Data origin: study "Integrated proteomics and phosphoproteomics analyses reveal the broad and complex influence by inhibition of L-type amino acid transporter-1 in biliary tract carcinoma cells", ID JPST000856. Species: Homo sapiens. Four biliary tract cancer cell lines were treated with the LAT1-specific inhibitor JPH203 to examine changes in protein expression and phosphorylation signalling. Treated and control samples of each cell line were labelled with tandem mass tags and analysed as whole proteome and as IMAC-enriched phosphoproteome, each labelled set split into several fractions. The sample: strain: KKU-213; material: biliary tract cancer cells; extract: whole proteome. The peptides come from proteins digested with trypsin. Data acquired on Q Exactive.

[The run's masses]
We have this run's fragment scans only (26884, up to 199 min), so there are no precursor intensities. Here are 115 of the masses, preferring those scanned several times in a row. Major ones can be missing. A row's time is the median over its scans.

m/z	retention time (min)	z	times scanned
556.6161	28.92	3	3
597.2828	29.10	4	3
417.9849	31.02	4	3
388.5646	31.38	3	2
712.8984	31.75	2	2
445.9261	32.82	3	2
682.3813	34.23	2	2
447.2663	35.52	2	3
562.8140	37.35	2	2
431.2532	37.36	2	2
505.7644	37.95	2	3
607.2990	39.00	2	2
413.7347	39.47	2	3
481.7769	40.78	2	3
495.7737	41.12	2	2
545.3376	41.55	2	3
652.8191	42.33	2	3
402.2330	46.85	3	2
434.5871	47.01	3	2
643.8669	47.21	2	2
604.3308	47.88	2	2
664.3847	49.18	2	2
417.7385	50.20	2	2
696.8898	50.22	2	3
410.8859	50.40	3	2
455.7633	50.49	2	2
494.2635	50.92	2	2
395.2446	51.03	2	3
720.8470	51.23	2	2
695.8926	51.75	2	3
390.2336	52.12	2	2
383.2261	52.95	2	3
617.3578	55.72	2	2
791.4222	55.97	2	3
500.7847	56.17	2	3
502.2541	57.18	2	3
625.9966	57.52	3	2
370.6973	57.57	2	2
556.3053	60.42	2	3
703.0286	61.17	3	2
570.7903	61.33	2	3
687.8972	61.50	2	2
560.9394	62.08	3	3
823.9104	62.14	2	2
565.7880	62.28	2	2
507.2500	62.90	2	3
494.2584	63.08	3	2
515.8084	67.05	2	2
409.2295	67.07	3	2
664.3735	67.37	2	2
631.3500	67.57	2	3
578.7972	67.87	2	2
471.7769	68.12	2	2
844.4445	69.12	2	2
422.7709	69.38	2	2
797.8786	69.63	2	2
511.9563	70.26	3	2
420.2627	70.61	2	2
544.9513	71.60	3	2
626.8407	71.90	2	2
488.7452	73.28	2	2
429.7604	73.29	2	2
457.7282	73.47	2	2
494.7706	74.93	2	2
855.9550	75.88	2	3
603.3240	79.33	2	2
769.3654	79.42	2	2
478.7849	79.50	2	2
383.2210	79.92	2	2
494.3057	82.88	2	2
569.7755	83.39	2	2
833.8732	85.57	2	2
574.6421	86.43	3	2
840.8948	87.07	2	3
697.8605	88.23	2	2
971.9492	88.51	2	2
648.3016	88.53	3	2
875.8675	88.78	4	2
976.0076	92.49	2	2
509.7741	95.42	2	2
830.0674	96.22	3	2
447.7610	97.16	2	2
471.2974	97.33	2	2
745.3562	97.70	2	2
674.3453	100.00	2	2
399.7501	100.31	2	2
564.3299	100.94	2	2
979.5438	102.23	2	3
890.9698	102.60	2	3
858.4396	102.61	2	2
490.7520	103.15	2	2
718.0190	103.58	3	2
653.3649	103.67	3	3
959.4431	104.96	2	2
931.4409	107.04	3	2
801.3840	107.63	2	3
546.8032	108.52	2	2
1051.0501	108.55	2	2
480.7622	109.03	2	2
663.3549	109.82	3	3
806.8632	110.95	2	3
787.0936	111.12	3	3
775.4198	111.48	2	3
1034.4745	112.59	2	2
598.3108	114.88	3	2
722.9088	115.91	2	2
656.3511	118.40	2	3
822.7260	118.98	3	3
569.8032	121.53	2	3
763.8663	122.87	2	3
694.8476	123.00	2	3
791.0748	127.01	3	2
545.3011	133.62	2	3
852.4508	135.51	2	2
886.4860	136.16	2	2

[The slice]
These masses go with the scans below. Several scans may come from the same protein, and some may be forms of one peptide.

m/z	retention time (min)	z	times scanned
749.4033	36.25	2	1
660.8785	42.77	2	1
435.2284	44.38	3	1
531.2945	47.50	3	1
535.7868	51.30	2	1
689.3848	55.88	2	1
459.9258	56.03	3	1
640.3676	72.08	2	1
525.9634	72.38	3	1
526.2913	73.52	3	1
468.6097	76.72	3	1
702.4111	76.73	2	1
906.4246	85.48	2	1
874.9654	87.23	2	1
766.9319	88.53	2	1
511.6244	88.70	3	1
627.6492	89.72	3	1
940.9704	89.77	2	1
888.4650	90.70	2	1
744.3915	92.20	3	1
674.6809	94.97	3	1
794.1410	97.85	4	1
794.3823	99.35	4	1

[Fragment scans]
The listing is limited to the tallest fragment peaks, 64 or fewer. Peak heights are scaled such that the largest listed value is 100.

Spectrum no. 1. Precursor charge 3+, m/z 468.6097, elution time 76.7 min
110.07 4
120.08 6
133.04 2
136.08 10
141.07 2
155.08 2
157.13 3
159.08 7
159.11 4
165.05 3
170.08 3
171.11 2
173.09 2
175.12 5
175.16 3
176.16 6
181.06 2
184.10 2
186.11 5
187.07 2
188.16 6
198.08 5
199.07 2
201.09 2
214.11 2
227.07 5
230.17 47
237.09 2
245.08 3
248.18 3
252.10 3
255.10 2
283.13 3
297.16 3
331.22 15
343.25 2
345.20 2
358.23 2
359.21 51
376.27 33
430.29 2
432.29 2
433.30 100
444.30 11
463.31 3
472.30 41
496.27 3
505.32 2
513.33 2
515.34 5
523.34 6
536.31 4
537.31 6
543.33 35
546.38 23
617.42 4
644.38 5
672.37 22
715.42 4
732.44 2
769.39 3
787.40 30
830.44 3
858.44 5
Assignment: [+229.1629]-EIAEN[+0.9840]ALGK[+229.1629] 0.99
Protein: Heterogeneous nuclear ribonucleoprotein H3 (HNRNPH3, P31942)
Peak annotations: [(159.08, "int(N[+0.9840]A-CO)"), (171.11, "int(LG)"), (173.09, "int(AE-CO)"), (187.07, "int(N[+0.9840]A)"), (201.09, "int(AE)"), (227.07, "int(EN[+0.9840]-H2O)"), (230.17, "intact tag"), (245.08, "int(EN[+0.9840])"), (331.22, "a1"), (359.21, "b1"), (376.27, "y1"), (433.30, "y2"), (444.30, "a2"), (472.30, "b2"), (515.34, "a3"), (543.33, "b3"), (546.38, "y3"), (617.42, "y4"), (644.38, "a4"), (672.37, "b4"), (715.42, "y5-NH3"), (732.44, "y5"), (769.39, "b5-H2O"), (787.40, "b5"), (830.44, "a6"), (858.44, "b6")]

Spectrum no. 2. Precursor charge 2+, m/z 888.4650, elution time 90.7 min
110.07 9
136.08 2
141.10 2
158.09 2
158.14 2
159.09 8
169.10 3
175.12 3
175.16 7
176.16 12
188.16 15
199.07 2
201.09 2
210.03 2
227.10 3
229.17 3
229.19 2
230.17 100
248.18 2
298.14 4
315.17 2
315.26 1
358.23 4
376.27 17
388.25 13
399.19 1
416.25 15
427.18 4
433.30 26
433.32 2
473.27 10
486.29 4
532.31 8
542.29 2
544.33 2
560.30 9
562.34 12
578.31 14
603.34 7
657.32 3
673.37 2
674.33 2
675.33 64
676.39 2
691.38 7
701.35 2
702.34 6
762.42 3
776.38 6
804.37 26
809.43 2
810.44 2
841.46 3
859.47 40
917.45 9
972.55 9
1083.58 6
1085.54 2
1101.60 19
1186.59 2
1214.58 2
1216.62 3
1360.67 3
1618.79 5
Assignment: [+229.1629]-WGSN[+0.9840]ELPAEEGK[+229.1629] 0.99
Protein: Sarcoplasmic/endoplasmic reticulum calcium ATPase 2 (ATP2A2, P16615)
Peak annotations: [(141.10, "int(PA-CO)"), (159.09, "W immonium"), (169.10, "int(PA)"), (201.09, "int(AE)"), (230.17, "intact tag"), (298.14, "int(PAE)"), (376.27, "y1"), (388.25, "a1"), (416.25, "b1"), (427.18, "int(PAEE)"), (433.30, "y2"), (473.27, "b2"), (532.31, "a3"), (542.29, "b3-H2O"), (544.33, "y3-H2O"), (560.30, "b3"), (562.34, "y3"), (657.32, "b4-H2O"), (673.37, "y4-H2O"), (675.33, "b4"), (691.38, "y4"), (762.42, "y5"), (776.38, "a5"), (804.37, "b5"), (841.46, "y6-H2O"), (859.47, "y6"), (917.45, "b6"), (972.55, "y7"), (1083.58, "y8-H2O"), (1085.54, "b8"), (1101.60, "y8"), (1186.59, "a9"), (1214.58, "b9"), (1216.62, "y9"), (1360.67, "y11")]

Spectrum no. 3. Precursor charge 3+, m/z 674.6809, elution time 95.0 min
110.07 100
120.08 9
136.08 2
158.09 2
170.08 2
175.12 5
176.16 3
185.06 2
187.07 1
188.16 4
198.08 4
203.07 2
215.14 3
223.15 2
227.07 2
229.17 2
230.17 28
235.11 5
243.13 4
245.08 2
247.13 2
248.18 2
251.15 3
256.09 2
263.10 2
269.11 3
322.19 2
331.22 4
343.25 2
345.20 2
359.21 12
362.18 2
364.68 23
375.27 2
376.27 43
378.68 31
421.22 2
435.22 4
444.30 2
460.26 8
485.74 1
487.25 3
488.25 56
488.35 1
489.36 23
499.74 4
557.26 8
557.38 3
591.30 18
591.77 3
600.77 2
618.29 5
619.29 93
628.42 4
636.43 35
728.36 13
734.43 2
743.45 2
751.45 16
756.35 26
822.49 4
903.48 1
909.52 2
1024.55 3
Assignment: [+229.1629]-EEMHLEDSAN[+0.9840]FIK[+229.1629] 0.99
Protein: Sarcoplasmic/endoplasmic reticulum calcium ATPase 2 (ATP2A2, P16615)
Peak annotations: [(110.07, "H immonium"), (120.08, "F immonium"), (185.06, "int(DS-H2O)"), (187.07, "int(AN[+0.9840])"), (203.07, "int(DS)"), (215.14, "int(LE-CO)"), (223.15, "int(HL-CO)"), (227.07, "int(ED-H2O)"), (230.17, "intact tag"), (235.11, "int(N[+0.9840]F-CO)"), (243.13, "int(LE)"), (245.08, "int(ED)"), (251.15, "int(HL)"), (263.10, "int(N[+0.9840]F)"), (269.11, "int(MH)"), (331.22, "a1"), (359.21, "b1"), (376.27, "y1"), (378.68, "b4²⁺"), (435.22, "b5²⁺"), (460.26, "a2"), (488.25, "b2"), (489.36, "y2"), (499.74, "b6²⁺"), (557.26, "b7²⁺"), (591.30, "a3"), (591.77, "b8-H2O²⁺"), (600.77, "b8²⁺"), (619.29, "b3"), (636.43, "y3"), (728.36, "a4"), (734.43, "y4-NH3"), (751.45, "y4"), (756.35, "b4"), (822.49, "y5"), (909.52, "y6"), (1024.55, "y7")]

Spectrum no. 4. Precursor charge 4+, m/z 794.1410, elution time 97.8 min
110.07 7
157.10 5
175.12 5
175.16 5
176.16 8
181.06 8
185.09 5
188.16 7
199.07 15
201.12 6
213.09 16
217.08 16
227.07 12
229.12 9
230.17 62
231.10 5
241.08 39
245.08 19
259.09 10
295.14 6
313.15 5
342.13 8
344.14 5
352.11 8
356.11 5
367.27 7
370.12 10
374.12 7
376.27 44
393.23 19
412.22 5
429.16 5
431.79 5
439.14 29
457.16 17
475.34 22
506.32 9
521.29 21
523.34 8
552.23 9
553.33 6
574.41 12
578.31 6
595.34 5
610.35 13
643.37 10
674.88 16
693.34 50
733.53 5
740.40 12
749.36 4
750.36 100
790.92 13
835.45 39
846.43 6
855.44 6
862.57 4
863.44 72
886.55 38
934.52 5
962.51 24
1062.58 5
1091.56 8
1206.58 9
Assignment: [+229.1629]-YQGDGIVEDEEETMENNEEK[+229.1629]K[+229.1629] 0.99
Protein: Bcl-2-associated transcription factor 1 (BCLAF1, Q9NYF8)
Peak annotations: [(201.12, "int(VE-CO)"), (213.09, "int(ET-H2O)"), (217.08, "int(ED-CO)"), (227.07, "int(ED-H2O)"), (229.12, "int(VE)"), (230.17, "intact tag"), (231.10, "int(ET)"), (241.08, "int(EE-H2O)"), (245.08, "int(ED)"), (259.09, "int(EE)"), (344.14, "int(VED)"), (356.11, "int(EDE-H2O)"), (367.27, "y2²⁺"), (374.12, "int(EDE)"), (376.27, "y1"), (393.23, "b1"), (431.79, "y3²⁺"), (521.29, "b2"), (553.33, "y5²⁺"), (578.31, "b3"), (610.35, "y6²⁺"), (674.88, "y7²⁺"), (693.34, "b4"), (733.53, "y2"), (740.40, "y8²⁺"), (750.36, "b5"), (790.92, "y9²⁺"), (835.45, "a6"), (855.44, "y10²⁺"), (862.57, "y3"), (863.44, "b6"), (934.52, "a7"), (962.51, "b7"), (1091.56, "b8"), (1206.58, "b9")]

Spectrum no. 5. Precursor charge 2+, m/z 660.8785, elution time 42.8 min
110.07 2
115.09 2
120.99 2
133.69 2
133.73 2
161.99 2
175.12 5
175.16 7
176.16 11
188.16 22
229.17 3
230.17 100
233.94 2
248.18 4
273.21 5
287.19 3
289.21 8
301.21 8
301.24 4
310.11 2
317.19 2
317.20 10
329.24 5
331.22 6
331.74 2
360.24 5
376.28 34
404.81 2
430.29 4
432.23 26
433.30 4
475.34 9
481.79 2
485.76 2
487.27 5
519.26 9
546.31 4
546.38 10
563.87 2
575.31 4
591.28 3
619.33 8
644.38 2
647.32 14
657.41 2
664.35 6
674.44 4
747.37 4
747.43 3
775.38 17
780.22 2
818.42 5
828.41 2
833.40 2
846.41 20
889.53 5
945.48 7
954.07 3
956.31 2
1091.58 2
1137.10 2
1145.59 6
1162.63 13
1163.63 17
Assignment: [+229.1629]-SDSQQAVK[+229.1629] 0.99
Protein: Sorting nexin-17 (SNX17, Q15036)
Peak annotations: [(230.17, "intact tag"), (289.21, "a1"), (317.20, "b1"), (376.28, "y1"), (432.23, "b2"), (475.34, "y2"), (519.26, "b3"), (546.38, "y3"), (619.33, "a4"), (647.32, "b4"), (657.41, "y4-NH3"), (674.44, "y4"), (775.38, "b5"), (818.42, "a6"), (828.41, "b6-H2O"), (846.41, "b6"), (889.53, "y6"), (945.48, "b7")]

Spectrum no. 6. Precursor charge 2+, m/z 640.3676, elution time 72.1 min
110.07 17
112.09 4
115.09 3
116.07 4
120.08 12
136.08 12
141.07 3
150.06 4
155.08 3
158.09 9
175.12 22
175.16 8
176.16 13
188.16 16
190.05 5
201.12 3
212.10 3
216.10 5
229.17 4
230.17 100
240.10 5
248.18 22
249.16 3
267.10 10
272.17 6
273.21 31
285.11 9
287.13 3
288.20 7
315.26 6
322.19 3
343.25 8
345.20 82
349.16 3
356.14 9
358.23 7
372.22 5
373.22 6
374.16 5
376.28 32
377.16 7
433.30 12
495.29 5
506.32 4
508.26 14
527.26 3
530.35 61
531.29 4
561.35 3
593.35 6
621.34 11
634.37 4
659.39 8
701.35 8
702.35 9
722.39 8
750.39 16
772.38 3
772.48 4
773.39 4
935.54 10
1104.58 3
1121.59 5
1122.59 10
Assignment: [+229.1629]-N[+0.9840]YLEPGK[+229.1629] 0.99
Protein: Sarcoplasmic/endoplasmic reticulum calcium ATPase 2 (ATP2A2, P16615)
Peak annotations: [(136.08, "Y immonium"), (230.17, "intact tag"), (345.20, "b1"), (376.28, "y1"), (433.30, "y2"), (508.26, "b2"), (530.35, "y3"), (593.35, "a3"), (621.34, "b3"), (659.39, "y4"), (722.39, "a4"), (750.39, "b4"), (772.48, "y5"), (935.54, "y6")]

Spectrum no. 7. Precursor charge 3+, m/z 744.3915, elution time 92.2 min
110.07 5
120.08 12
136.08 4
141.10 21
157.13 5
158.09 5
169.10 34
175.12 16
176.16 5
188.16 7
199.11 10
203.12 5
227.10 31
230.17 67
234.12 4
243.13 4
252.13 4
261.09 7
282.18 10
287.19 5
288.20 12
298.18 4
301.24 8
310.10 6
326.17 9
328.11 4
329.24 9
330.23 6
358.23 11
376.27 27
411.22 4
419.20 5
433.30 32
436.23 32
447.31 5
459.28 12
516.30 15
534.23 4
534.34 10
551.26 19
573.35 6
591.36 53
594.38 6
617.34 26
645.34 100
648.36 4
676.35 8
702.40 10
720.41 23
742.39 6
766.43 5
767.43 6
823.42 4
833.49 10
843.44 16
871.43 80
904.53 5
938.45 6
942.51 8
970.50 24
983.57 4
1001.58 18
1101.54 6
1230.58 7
Assignment: [+229.1629]-GATGEPEVMEPALEGTGK[+229.1629] 0.99
Protein: Nucleolar protein 6 (NOL6, Q9H6R4)
Peak annotations: [(141.10, "int(PA-CO)"), (169.10, "int(PA)"), (199.11, "int(EP-CO)"), (227.10, "int(EP)"), (230.17, "intact tag"), (243.13, "int(LE)"), (261.09, "int(ME)"), (282.18, "int(PAL)"), (287.19, "b1"), (326.17, "int(PEV)"), (330.23, "a2"), (358.23, "b2"), (376.27, "y1"), (411.22, "int(EPAL)"), (433.30, "y2"), (459.28, "b3"), (516.30, "b4"), (534.34, "y3"), (573.35, "y4-H2O"), (591.36, "y4"), (617.34, "a5"), (645.34, "b5"), (702.40, "y5-H2O"), (720.41, "y5"), (742.39, "b6"), (833.49, "y6"), (843.44, "a7"), (871.43, "b7"), (904.53, "y7"), (942.51, "a8"), (970.50, "b8"), (983.57, "y8-H2O"), (1001.58, "y8"), (1101.54, "b9"), (1230.58, "b10")]

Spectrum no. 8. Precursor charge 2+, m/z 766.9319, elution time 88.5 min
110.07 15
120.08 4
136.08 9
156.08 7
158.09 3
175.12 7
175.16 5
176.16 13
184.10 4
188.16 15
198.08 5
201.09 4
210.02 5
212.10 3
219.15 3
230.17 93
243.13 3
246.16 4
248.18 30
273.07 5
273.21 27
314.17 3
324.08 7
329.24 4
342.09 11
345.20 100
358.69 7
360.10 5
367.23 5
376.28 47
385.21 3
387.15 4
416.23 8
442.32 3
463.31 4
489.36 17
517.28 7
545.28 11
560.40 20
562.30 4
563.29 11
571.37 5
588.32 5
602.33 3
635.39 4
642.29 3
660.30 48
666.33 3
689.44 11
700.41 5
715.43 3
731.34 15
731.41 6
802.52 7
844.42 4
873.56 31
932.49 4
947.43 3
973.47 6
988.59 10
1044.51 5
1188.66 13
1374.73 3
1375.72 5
Assignment: [+229.1629]-N[+0.9840]AEN[+0.9840]AIEALK[+229.1629] 0.99
Protein: Sarcoplasmic/endoplasmic reticulum calcium ATPase 2 (ATP2A2, P16615) (or a close relative)
Peak annotations: [(201.09, "int(AE)"), (230.17, "intact tag"), (243.13, "int(IE)"), (314.17, "int(AIE)"), (345.20, "b1"), (376.28, "y1"), (385.21, "int(AIEA)"), (387.15, "int(AEN[+0.9840]A)"), (416.23, "b2"), (489.36, "y2"), (517.28, "a3"), (545.28, "b3"), (560.40, "y3"), (642.29, "b4-H2O"), (660.30, "b4"), (689.44, "y4"), (731.34, "b5"), (802.52, "y5"), (844.42, "b6"), (873.56, "y6"), (973.47, "b7"), (988.59, "y7"), (1044.51, "b8"), (1188.66, "y9")]

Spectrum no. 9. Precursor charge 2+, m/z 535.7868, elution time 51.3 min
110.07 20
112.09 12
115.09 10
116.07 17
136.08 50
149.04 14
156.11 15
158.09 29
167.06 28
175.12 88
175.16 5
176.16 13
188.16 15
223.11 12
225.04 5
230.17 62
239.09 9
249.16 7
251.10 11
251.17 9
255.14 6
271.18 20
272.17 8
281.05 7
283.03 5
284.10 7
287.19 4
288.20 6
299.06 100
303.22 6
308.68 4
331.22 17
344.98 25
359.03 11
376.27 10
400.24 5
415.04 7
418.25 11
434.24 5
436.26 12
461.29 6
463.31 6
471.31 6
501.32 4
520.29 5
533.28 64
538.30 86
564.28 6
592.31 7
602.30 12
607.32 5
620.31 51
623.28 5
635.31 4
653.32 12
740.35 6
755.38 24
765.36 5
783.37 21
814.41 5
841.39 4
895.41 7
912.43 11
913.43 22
Assignment: [+229.1629]-TSN[+0.9840]SYLR 0.99
Protein: AP-1 complex subunit gamma-1 (AP1G1, O43747)
Peak annotations: [(112.09, "R-NH3 immonium"), (136.08, "Y immonium"), (158.09, "y1-NH3"), (175.12, "y1"), (223.11, "int(SY-CO)"), (230.17, "intact tag"), (251.10, "int(SY)"), (271.18, "y2-NH3"), (288.20, "y2"), (303.22, "a1"), (331.22, "b1"), (400.24, "b2-H2O"), (418.25, "b2"), (434.24, "y3-NH3"), (520.29, "y4-H2O"), (533.28, "b3"), (538.30, "y4"), (592.31, "a4"), (602.30, "b4-H2O"), (620.31, "b4"), (635.31, "y5-H2O"), (653.32, "y5"), (740.35, "y6"), (755.38, "a5"), (765.36, "b5-H2O"), (783.37, "b5")]

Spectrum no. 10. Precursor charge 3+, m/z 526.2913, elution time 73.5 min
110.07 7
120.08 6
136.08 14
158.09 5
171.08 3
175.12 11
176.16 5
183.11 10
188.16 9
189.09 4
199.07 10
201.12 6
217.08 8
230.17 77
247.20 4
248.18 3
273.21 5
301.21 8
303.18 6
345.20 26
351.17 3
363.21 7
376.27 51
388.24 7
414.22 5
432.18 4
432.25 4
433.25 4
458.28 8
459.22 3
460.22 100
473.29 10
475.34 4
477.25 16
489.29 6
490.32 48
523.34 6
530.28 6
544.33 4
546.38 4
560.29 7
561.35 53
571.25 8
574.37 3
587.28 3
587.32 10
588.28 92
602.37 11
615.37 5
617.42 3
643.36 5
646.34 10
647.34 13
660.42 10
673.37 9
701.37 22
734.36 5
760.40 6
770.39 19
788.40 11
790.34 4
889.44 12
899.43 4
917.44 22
Assignment: [+229.1629]-DN[+0.9840]QLSEVANK[+229.1629] 0.99
Protein: Nucleolar and coiled-body phosphoprotein 1 (NOLC1, Q14978)
Peak annotations: [(183.11, "int(LS-H2O)"), (189.09, "int(SE-CO)"), (199.07, "int(SE-H2O)"), (201.12, "int(LS)"), (217.08, "int(SE)"), (230.17, "intact tag"), (345.20, "b1"), (376.27, "y1"), (460.22, "b2"), (473.29, "y2-NH3"), (490.32, "y2"), (544.33, "y3-NH3"), (560.29, "a3"), (561.35, "y3"), (571.25, "b3-NH3"), (588.28, "b3"), (660.42, "y4"), (673.37, "a4"), (701.37, "b4"), (760.40, "a5"), (770.39, "b5-H2O"), (788.40, "b5"), (889.44, "a6"), (899.43, "b6-H2O"), (917.44, "b6")]

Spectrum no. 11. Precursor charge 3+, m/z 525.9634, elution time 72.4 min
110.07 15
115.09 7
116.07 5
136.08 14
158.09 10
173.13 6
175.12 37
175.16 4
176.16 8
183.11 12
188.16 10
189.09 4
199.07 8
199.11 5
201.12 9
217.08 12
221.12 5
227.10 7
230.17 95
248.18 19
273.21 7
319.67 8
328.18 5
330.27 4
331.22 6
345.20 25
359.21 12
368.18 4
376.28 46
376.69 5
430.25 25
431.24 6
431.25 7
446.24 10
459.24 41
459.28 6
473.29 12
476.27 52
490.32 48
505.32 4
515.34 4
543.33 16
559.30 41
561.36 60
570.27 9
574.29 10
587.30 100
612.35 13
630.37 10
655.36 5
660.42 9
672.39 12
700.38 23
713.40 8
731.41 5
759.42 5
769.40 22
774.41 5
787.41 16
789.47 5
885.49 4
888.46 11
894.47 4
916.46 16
Relative to scan 10, this peptide measures about 0.98 Da lighter. Recurring here: that scan's b1, y1, y2, y3 and y4. Shifted by that mass: that scan's b2 to 459.24, b3 to 587.30, b4 to 700.38, b5 to 787.41, b6 to 916.46.
Assignment: [+229.1629]-DNQLSEVANK[+229.1629] 0.99
Protein: Nucleolar and coiled-body phosphoprotein 1 (NOLC1, Q14978)
Peak annotations: [(173.13, "int(LS-CO)"), (183.11, "int(LS-H2O)"), (189.09, "int(SE-CO)"), (199.07, "int(SE-H2O)"), (201.12, "int(LS)"), (217.08, "int(SE)"), (230.17, "intact tag"), (345.20, "b1"), (376.28, "y1"), (431.25, "a2"), (459.24, "b2"), (473.29, "y2-NH3"), (490.32, "y2"), (559.30, "a3"), (561.36, "y3"), (570.27, "b3-NH3"), (587.30, "b3"), (660.42, "y4"), (672.39, "a4"), (700.38, "b4"), (759.42, "a5"), (769.40, "b5-H2O"), (787.41, "b5"), (789.47, "y5"), (888.46, "a6"), (916.46, "b6")]

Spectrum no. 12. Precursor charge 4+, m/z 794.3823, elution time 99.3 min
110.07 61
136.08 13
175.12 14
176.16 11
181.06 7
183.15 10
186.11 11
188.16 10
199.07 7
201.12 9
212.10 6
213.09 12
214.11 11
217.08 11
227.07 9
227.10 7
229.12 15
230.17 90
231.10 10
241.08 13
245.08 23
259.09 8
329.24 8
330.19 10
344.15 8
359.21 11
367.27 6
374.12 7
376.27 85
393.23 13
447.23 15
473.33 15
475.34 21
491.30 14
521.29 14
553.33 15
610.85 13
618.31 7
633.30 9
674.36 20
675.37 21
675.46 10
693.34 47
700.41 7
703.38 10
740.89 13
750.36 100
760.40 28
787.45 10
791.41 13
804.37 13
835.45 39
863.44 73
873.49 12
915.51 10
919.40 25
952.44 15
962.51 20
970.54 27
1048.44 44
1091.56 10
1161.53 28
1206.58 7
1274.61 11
Compared with scan 4, this peptide measures about 0.97 Da heavier. The peaks in common include that scan's b5, b6, b7, b8, b9, y1, y2²⁺ and y5²⁺. Shifted by that mass, divided by the ion's charge: that scan's y6²⁺ to 610.85, y7²⁺ to 675.37, y8²⁺ to 740.89, y9²⁺ to 791.41.
Assignment: [+229.1629]-YQGDGIVEDEEETMEN[+0.9840]NEEK[+229.1629]K[+229.1629] 0.85; [+229.1629]-YQGDGIVEDEEETMENN[+0.9840]EEK[+229.1629]K[+229.1629] 0.05
Localization is not certain.
Protein: Bcl-2-associated transcription factor 1 (BCLAF1, Q9NYF8)
Peak annotations (first sequence): [(136.08, "Y immonium"), (230.17, "intact tag"), (344.15, "int(VED)"), (367.27, "y2²⁺"), (374.12, "int(EDE)"), (376.27, "y1"), (393.23, "b1"), (521.29, "b2"), (553.33, "y5²⁺"), (610.85, "y6²⁺"), (675.37, "y7²⁺"), (693.34, "b4"), (740.89, "y8²⁺"), (750.36, "b5"), (791.41, "y9²⁺"), (835.45, "a6"), (863.44, "b6"), (962.51, "b7"), (1091.56, "b8"), (1206.58, "b9")]

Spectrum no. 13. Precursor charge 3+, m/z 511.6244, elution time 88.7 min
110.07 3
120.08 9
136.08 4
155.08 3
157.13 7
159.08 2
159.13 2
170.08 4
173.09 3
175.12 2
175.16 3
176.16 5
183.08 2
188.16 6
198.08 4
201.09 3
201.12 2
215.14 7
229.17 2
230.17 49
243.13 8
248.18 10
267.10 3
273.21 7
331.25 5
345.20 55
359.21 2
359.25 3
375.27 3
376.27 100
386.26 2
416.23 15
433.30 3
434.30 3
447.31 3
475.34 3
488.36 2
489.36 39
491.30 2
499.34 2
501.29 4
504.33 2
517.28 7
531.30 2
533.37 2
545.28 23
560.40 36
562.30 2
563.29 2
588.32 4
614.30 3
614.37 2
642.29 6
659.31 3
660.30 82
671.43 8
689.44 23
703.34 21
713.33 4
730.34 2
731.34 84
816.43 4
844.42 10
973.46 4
The same neutral mass as scan 8, at another charge and at about the same time. The peaks in common include that scan's b4, b5, b6, b7, y1, y2, y3 and y4.
Assignment: [+229.1629]-N[+0.9840]AEN[+0.9840]AIEALK[+229.1629] 0.99
Protein: Sarcoplasmic/endoplasmic reticulum calcium ATPase 2 (ATP2A2, P16615) (or a close relative)
Peak annotations: [(173.09, "int(AE-CO)"), (183.08, "int(AE-H2O)"), (201.09, "int(AE)"), (215.14, "int(IE-CO)"), (230.17, "intact tag"), (243.13, "int(IE)"), (345.20, "b1"), (359.25, "y1-NH3"), (376.27, "y1"), (416.23, "b2"), (489.36, "y2"), (517.28, "a3"), (545.28, "b3"), (560.40, "y3"), (642.29, "b4-H2O"), (660.30, "b4"), (671.43, "y4-H2O"), (689.44, "y4"), (703.34, "a5"), (713.33, "b5-H2O"), (731.34, "b5"), (816.43, "a6"), (844.42, "b6"), (973.46, "b7")]

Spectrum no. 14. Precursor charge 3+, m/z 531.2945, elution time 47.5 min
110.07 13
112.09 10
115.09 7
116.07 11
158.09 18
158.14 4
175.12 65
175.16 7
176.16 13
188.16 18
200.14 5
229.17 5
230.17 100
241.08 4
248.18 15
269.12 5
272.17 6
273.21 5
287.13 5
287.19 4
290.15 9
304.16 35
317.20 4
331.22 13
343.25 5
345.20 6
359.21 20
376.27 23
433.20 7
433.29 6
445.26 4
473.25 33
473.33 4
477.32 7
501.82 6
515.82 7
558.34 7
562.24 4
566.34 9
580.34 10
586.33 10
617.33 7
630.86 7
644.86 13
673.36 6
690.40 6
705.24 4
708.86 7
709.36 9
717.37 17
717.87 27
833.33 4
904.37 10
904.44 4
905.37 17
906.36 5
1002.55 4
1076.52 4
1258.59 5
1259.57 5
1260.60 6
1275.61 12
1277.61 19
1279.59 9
Assignment: [+229.1629]-ENISK[+229.1629]EEER 0.99
Protein: Iron-sulfur clusters transporter ABCB7, mitochondrial (ABCB7, O75027)
Peak annotations: [(112.09, "R-NH3 immonium"), (158.09, "y1-NH3"), (175.12, "y1"), (230.17, "intact tag"), (287.13, "y2-NH3"), (304.16, "y2"), (331.22, "a1"), (359.21, "b1"), (433.20, "y3"), (445.26, "a2"), (473.25, "b2"), (515.82, "b5²⁺"), (558.34, "a3"), (562.24, "y4"), (580.34, "b6²⁺"), (586.33, "b3"), (617.33, "y8²⁺"), (644.86, "b7²⁺")]

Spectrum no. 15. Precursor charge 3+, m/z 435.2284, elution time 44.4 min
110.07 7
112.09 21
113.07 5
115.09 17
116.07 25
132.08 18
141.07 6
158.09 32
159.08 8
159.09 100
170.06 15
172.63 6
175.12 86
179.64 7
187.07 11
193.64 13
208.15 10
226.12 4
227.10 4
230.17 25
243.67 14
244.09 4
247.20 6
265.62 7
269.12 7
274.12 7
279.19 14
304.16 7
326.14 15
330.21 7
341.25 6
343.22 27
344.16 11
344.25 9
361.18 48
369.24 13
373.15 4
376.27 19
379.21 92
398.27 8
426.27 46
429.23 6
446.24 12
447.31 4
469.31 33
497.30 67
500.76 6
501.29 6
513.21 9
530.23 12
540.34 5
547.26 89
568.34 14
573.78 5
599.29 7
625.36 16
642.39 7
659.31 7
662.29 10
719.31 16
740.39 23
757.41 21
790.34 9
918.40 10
Assignment: [+229.1629]-RGAAGDWGER 0.99
Protein: Nucleolar and coiled-body phosphoprotein 1 (NOLC1, Q14978)
Peak annotations: [(112.09, "R-NH3 immonium"), (158.09, "y1-NH3"), (159.08, "int(GE-CO)"), (159.09, "W immonium"), (175.12, "y1"), (187.07, "int(GE)"), (193.64, "b1²⁺"), (230.17, "intact tag"), (244.09, "int(AGD)"), (265.62, "y4-NH3²⁺"), (304.16, "y2"), (344.16, "y3-NH3"), (361.18, "y3"), (373.15, "int(WGE)"), (379.21, "b6²⁺"), (426.27, "b2-NH3"), (497.30, "b3-NH3"), (500.76, "b8²⁺"), (530.23, "y4-NH3"), (547.26, "y4"), (568.34, "b4-NH3"), (625.36, "b5-NH3"), (642.39, "b5"), (662.29, "y5"), (719.31, "y6"), (740.39, "b6-NH3"), (757.41, "b6"), (790.34, "y7"), (918.40, "y9")]

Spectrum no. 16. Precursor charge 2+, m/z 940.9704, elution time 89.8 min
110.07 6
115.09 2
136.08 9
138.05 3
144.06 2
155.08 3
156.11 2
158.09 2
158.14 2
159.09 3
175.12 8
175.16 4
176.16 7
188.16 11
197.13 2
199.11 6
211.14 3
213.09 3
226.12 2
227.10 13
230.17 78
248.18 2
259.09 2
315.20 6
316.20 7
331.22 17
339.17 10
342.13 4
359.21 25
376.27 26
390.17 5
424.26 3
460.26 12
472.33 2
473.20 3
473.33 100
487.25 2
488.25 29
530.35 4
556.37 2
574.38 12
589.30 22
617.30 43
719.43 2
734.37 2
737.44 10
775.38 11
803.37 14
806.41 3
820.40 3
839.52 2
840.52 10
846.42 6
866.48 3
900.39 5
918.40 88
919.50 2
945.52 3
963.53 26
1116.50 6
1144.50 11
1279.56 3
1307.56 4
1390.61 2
Assignment: [+229.1629]-EEEWDPEYTPK[+229.1629] 0.99
Protein: Bcl-2-associated transcription factor 1 (BCLAF1, Q9NYF8) (or a close relative)
Peak annotations: [(136.08, "Y immonium"), (159.09, "W immonium"), (199.11, "int(TP)"), (213.09, "int(DP)"), (227.10, "int(PE)"), (230.17, "intact tag"), (259.09, "int(EE)"), (331.22, "a1"), (342.13, "int(DPE)"), (359.21, "b1"), (376.27, "y1"), (390.17, "int(PEY)"), (460.26, "a2"), (473.33, "y2"), (488.25, "b2"), (556.37, "y3-H2O"), (574.38, "y3"), (589.30, "a3"), (617.30, "b3"), (719.43, "y4-H2O"), (737.44, "y4"), (775.38, "a4"), (803.37, "b4"), (866.48, "y5"), (900.39, "b5-H2O"), (918.40, "b5"), (945.52, "y6-H2O"), (963.53, "y6"), (1116.50, "a7"), (1144.50, "b7"), (1279.56, "a8"), (1307.56, "b8"), (1390.61, "b9-H2O")]

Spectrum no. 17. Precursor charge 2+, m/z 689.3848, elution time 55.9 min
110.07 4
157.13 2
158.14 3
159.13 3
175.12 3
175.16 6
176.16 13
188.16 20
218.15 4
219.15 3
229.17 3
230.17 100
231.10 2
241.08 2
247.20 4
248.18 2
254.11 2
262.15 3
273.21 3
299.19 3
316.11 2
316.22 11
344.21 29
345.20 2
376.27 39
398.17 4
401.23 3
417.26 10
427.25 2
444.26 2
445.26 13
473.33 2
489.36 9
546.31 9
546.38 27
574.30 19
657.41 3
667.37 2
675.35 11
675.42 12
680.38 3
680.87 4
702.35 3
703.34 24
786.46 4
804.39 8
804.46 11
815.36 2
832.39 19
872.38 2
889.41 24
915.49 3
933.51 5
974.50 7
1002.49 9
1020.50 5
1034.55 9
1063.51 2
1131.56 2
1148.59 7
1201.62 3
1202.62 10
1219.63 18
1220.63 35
Assignment: [+229.1629]-NTEEEGLK[+229.1629] 0.99
Protein: Bcl-2-associated transcription factor 1 (BCLAF1, Q9NYF8)
Peak annotations: [(230.17, "intact tag"), (231.10, "int(TE)"), (316.11, "int(EEG)"), (316.22, "a1"), (344.21, "b1"), (376.27, "y1"), (417.26, "a2"), (427.25, "b2-H2O"), (445.26, "b2"), (489.36, "y2"), (546.31, "a3"), (546.38, "y3"), (574.30, "b3"), (657.41, "y4-H2O"), (675.35, "a4"), (675.42, "y4"), (680.38, "parent-H2O²⁺"), (680.87, "parent-NH3²⁺"), (703.34, "b4"), (786.46, "y5-H2O"), (804.39, "a5"), (804.46, "y5"), (815.36, "b5-NH3"), (832.39, "b5"), (872.38, "b6-NH3"), (889.41, "b6"), (915.49, "y6-H2O"), (933.51, "y6"), (974.50, "a7"), (1002.49, "b7"), (1034.55, "y7")]

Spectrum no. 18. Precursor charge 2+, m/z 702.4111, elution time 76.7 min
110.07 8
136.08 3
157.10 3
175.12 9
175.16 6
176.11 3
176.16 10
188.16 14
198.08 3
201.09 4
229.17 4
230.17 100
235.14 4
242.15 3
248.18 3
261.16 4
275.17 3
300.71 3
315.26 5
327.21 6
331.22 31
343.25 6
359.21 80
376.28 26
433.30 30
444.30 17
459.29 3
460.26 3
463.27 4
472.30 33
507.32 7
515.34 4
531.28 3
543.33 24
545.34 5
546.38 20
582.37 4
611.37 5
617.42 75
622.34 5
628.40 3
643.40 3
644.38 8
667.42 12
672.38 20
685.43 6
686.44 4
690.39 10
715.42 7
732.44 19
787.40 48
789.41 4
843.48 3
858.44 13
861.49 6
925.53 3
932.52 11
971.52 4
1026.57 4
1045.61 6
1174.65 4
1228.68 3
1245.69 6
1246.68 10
The same neutral mass as scan 1, in a different charge state and at about the same time. Recurring here: scan 1's b4, b5, b6, y1, y2, y3, y4 and y5.
Assignment: [+229.1629]-EIAEN[+0.9840]ALGK[+229.1629] 0.99
Protein: Heterogeneous nuclear ribonucleoprotein H3 (HNRNPH3, P31942)
Peak annotations: [(201.09, "int(AE)"), (230.17, "intact tag"), (331.22, "a1"), (359.21, "b1"), (376.28, "y1"), (433.30, "y2"), (444.30, "a2"), (472.30, "b2"), (515.34, "a3"), (543.33, "b3"), (546.38, "y3"), (617.42, "y4"), (644.38, "a4"), (672.38, "b4"), (715.42, "y5-NH3"), (732.44, "y5"), (787.40, "b5"), (843.48, "y6-H2O"), (858.44, "b6"), (861.49, "y6"), (932.52, "y7"), (971.52, "b7"), (1045.61, "y8")]

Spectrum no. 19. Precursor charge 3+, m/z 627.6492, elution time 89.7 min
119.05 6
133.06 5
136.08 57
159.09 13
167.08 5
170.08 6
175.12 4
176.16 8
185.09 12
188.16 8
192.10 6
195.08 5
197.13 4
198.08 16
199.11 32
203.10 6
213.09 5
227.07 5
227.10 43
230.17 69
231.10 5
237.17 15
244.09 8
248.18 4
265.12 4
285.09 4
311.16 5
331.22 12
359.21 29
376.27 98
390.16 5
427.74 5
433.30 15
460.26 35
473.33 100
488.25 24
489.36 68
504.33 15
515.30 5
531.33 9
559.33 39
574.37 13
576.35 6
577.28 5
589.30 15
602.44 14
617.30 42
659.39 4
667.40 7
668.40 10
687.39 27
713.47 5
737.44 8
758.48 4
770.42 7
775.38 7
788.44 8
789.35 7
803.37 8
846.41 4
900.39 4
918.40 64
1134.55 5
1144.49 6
The same neutral mass as scan 16, in a different charge state and at about the same time. The peaks in common include scan 16's b3, b4, b5, b7, y1, y2, y3 and y4.
Assignment: [+229.1629]-EEEWDPEYTPK[+229.1629] 0.99
Protein: Bcl-2-associated transcription factor 1 (BCLAF1, Q9NYF8) (or a close relative)
Peak annotations: [(136.08, "Y immonium"), (159.09, "W immonium"), (185.09, "int(DP-CO)"), (199.11, "int(TP)"), (213.09, "int(DP)"), (227.10, "int(PE)"), (230.17, "intact tag"), (237.17, "y2²⁺"), (265.12, "int(YT)"), (331.22, "a1"), (359.21, "b1"), (376.27, "y1"), (390.16, "int(PEY)"), (460.26, "a2"), (473.33, "y2"), (488.25, "b2"), (574.37, "y3"), (589.30, "a3"), (617.30, "b3"), (737.44, "y4"), (775.38, "a4"), (803.37, "b4"), (900.39, "b5-H2O"), (918.40, "b5"), (1144.49, "b7")]

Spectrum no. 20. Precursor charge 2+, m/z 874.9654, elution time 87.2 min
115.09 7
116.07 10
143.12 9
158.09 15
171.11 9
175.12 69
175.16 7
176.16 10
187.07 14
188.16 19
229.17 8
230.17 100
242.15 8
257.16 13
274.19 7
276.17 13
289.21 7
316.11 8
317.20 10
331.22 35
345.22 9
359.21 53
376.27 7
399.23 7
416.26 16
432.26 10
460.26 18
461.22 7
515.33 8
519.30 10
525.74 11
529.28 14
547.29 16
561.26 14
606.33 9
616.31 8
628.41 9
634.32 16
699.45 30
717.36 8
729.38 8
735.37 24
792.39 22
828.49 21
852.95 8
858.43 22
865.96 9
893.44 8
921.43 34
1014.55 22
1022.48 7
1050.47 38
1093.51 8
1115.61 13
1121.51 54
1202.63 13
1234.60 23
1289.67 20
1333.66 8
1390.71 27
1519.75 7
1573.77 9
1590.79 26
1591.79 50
Assignment: [+229.1629]-ETSSTGEEALVAAVR 0.99
Protein: Nucleolar protein 6 (NOL6, Q9H6R4)
Peak annotations: [(143.12, "int(VA-CO)"), (158.09, "y1-NH3"), (171.11, "int(VA)"), (175.12, "y1"), (187.07, "int(GE)"), (230.17, "intact tag"), (242.15, "int(VAA)"), (257.16, "y2-NH3"), (274.19, "y2"), (316.11, "int(GEE)"), (331.22, "a1"), (345.22, "y3"), (359.21, "b1"), (399.23, "y4-NH3"), (416.26, "y4"), (432.26, "a2"), (460.26, "b2"), (515.33, "y5"), (519.30, "a3"), (529.28, "b3-H2O"), (547.29, "b3"), (606.33, "a4"), (616.31, "b4-H2O"), (628.41, "y6"), (634.32, "b4"), (699.45, "y7"), (717.36, "b5-H2O"), (735.37, "b5"), (792.39, "b6"), (828.49, "y8"), (865.96, "parent-H2O²⁺"), (893.44, "a7"), (921.43, "b7"), (1014.55, "y10"), (1022.48, "a8"), (1050.47, "b8"), (1093.51, "a9"), (1115.61, "y11"), (1121.51, "b9"), (1202.63, "y12"), (1234.60, "b10"), (1289.67, "y13"), (1333.66, "b11"), (1390.71, "y14")]

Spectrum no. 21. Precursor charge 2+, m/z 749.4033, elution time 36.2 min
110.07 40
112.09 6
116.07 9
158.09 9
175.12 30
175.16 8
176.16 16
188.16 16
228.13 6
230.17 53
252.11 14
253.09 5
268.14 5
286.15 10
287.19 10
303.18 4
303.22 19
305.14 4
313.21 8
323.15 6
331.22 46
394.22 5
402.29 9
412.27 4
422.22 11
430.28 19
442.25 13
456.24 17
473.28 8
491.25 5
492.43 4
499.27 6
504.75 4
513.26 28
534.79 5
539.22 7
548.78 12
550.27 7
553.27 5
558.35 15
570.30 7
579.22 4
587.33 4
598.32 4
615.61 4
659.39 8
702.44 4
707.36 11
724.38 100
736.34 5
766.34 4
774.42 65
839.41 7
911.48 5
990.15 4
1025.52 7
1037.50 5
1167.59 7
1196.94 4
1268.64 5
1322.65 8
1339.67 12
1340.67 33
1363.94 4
Assignment: [+229.1629]-TVQTDHNAVQR 0.99
Protein: AP-1 complex subunit gamma-1 (AP1G1, O43747)
Peak annotations: [(110.07, "H immonium"), (112.09, "R-NH3 immonium"), (158.09, "y1-NH3"), (175.12, "y1"), (228.13, "int(VQ)"), (230.17, "intact tag"), (252.11, "int(HN)"), (253.09, "int(DH)"), (286.15, "y2-NH3"), (303.18, "y2"), (303.22, "a1"), (323.15, "int(HNA)"), (331.22, "b1"), (402.29, "a2"), (412.27, "b2-H2O"), (422.22, "int(HNAV)"), (430.28, "b2"), (456.24, "b6²⁺"), (473.28, "y4"), (504.75, "b7-NH3²⁺"), (513.26, "b7²⁺"), (548.78, "b8²⁺"), (558.35, "b3"), (570.30, "y5-NH3"), (587.33, "y5"), (598.32, "b9²⁺"), (659.39, "b4"), (707.36, "y6-NH3"), (724.38, "y6"), (774.42, "b5"), (839.41, "y7"), (911.48, "b6"), (1025.52, "b7"), (1167.59, "y10")]

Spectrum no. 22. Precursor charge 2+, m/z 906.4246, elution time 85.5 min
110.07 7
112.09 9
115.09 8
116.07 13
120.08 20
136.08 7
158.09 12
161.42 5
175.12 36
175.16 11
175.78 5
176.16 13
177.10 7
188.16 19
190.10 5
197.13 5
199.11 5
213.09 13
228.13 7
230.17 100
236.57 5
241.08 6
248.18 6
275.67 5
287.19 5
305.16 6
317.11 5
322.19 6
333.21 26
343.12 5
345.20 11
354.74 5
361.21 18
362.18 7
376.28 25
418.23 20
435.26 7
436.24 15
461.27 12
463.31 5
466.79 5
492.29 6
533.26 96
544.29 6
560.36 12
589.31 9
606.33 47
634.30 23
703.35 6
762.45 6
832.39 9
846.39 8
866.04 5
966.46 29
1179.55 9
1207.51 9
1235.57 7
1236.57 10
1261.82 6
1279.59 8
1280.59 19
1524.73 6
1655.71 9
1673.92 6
Assignment: [+229.1629]-MGN[+0.9840]TPDSASDNLGFR 0.99
Protein: Inactive C-alpha-formylglycine-generating enzyme 2 (SUMF2, Q8NBJ7)
Peak annotations: [(112.09, "R-NH3 immonium"), (120.08, "F immonium"), (158.09, "y1-NH3"), (175.12, "y1"), (199.11, "int(TP)"), (213.09, "int(PD)"), (228.13, "int(NL)"), (230.17, "intact tag"), (305.16, "y2-NH3"), (317.11, "int(SDN)"), (322.19, "y2"), (333.21, "a1"), (361.21, "b1"), (362.18, "y3-NH3"), (418.23, "b2"), (492.29, "y4"), (533.26, "b3"), (589.31, "y5-NH3"), (606.33, "y5"), (634.30, "b4"), (703.35, "y6-H2O"), (846.39, "b6"), (966.46, "y9"), (1279.59, "y12")]

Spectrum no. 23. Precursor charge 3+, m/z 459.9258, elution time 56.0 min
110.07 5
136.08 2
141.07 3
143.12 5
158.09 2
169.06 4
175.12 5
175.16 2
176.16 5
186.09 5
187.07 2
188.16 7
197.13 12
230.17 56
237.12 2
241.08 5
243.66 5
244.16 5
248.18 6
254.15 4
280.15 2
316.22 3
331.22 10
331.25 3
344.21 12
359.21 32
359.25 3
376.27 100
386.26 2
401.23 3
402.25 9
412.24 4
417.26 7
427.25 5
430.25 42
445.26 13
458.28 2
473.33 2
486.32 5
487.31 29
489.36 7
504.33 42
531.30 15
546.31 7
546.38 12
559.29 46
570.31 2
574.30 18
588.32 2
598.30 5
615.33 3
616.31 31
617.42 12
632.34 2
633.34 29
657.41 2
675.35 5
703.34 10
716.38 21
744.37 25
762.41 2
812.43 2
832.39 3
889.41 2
The same neutral mass as scan 17, in a different charge state and at about the same time. Recurring here: that scan's b2, b3, b4, b5, b6, y1, y2 and y3.
Assignment: [+229.1629]-NTEEEGLK[+229.1629] 0.99
Protein: Bcl-2-associated transcription factor 1 (BCLAF1, Q9NYF8)
Peak annotations: [(230.17, "intact tag"), (316.22, "a1"), (344.21, "b1"), (359.25, "y1-NH3"), (376.27, "y1"), (417.26, "a2"), (427.25, "b2-H2O"), (445.26, "b2"), (489.36, "y2"), (546.31, "a3"), (546.38, "y3"), (574.30, "b3"), (657.41, "y4-H2O"), (675.35, "a4"), (703.34, "b4"), (832.39, "b5"), (889.41, "b6")]

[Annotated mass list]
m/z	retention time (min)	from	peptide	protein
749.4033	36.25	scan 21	[+229.1629]-TVQTDHNAVQR	AP1G1
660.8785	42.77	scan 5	[+229.1629]-SDSQQAVK[+229.1629]	SNX17
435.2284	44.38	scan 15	[+229.1629]-RGAAGDWGER	NOLC1
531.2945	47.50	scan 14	[+229.1629]-ENISK[+229.1629]EEER	ABCB7
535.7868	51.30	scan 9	[+229.1629]-TSN[+0.9840]SYLR	AP1G1
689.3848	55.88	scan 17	[+229.1629]-NTEEEGLK[+229.1629]	BCLAF1
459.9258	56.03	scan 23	[+229.1629]-NTEEEGLK[+229.1629]	BCLAF1
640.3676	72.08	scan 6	[+229.1629]-N[+0.9840]YLEPGK[+229.1629]	ATP2A2
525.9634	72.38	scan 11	[+229.1629]-DNQLSEVANK[+229.1629]	NOLC1
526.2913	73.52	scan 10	[+229.1629]-DN[+0.9840]QLSEVANK[+229.1629]	NOLC1
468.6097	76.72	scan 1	[+229.1629]-EIAEN[+0.9840]ALGK[+229.1629]	HNRNPH3
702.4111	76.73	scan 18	[+229.1629]-EIAEN[+0.9840]ALGK[+229.1629]	HNRNPH3
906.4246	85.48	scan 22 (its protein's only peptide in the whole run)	[+229.1629]-MGN[+0.9840]TPDSASDNLGFR	SUMF2 (rests on one peptide)
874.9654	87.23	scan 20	[+229.1629]-ETSSTGEEALVAAVR	NOL6
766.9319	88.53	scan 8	[+229.1629]-N[+0.9840]AEN[+0.9840]AIEALK[+229.1629]	ATP2A2 (or a close relative)
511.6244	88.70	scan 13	[+229.1629]-N[+0.9840]AEN[+0.9840]AIEALK[+229.1629]	ATP2A2 (or a close relative)
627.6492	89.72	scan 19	[+229.1629]-EEEWDPEYTPK[+229.1629]	BCLAF1 (or a close relative)
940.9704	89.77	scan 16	[+229.1629]-EEEWDPEYTPK[+229.1629]	BCLAF1 (or a close relative)
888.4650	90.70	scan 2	[+229.1629]-WGSN[+0.9840]ELPAEEGK[+229.1629]	ATP2A2
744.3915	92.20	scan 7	[+229.1629]-GATGEPEVMEPALEGTGK[+229.1629]	NOL6
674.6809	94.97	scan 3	[+229.1629]-EEMHLEDSAN[+0.9840]FIK[+229.1629]	ATP2A2
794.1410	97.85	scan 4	[+229.1629]-YQGDGIVEDEEETMENNEEK[+229.1629]K[+229.1629]	BCLAF1
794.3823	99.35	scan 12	[+229.1629]-YQGDGIVEDEEETMEN[+0.9840]NEEK[+229.1629]K[+229.1629] (site uncertain)	BCLAF1

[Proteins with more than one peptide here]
- Scans 2, 3, 6, 8 and 13: 4 peptides of Sarcoplasmic/endoplasmic reticulum calcium ATPase 2 (ATP2A2, P16615). These scans cover residues 36-47, 111-120, 573-585 and 989-995 of its 1042 residues. 1 of the peptides could also come from a close relative.
- Scans 4, 12, 16, 17, 19 and 23: 3 peptides of Bcl-2-associated transcription factor 1 (BCLAF1, Q9NYF8). These scans cover residues 430-437, 832-842 and 892-912 of its 920 residues. 1 of the peptides could also come from a close relative.
- Scans 7 and 20: 2 peptides of Nucleolar protein 6 (NOL6, Q9H6R4). These scans cover residues 12-29 and 650-664 of its 1146 residues.
- Scans 9 and 21: 2 peptides of AP-1 complex subunit gamma-1 (AP1G1, O43747). These scans cover residues 148-154 and 335-345 of its 822 residues.
- Scans 10, 11 and 15: 2 peptides of Nucleolar and coiled-body phosphoprotein 1 (NOLC1, Q14978). These scans cover residues 24-33 and 648-657 of its 699 residues.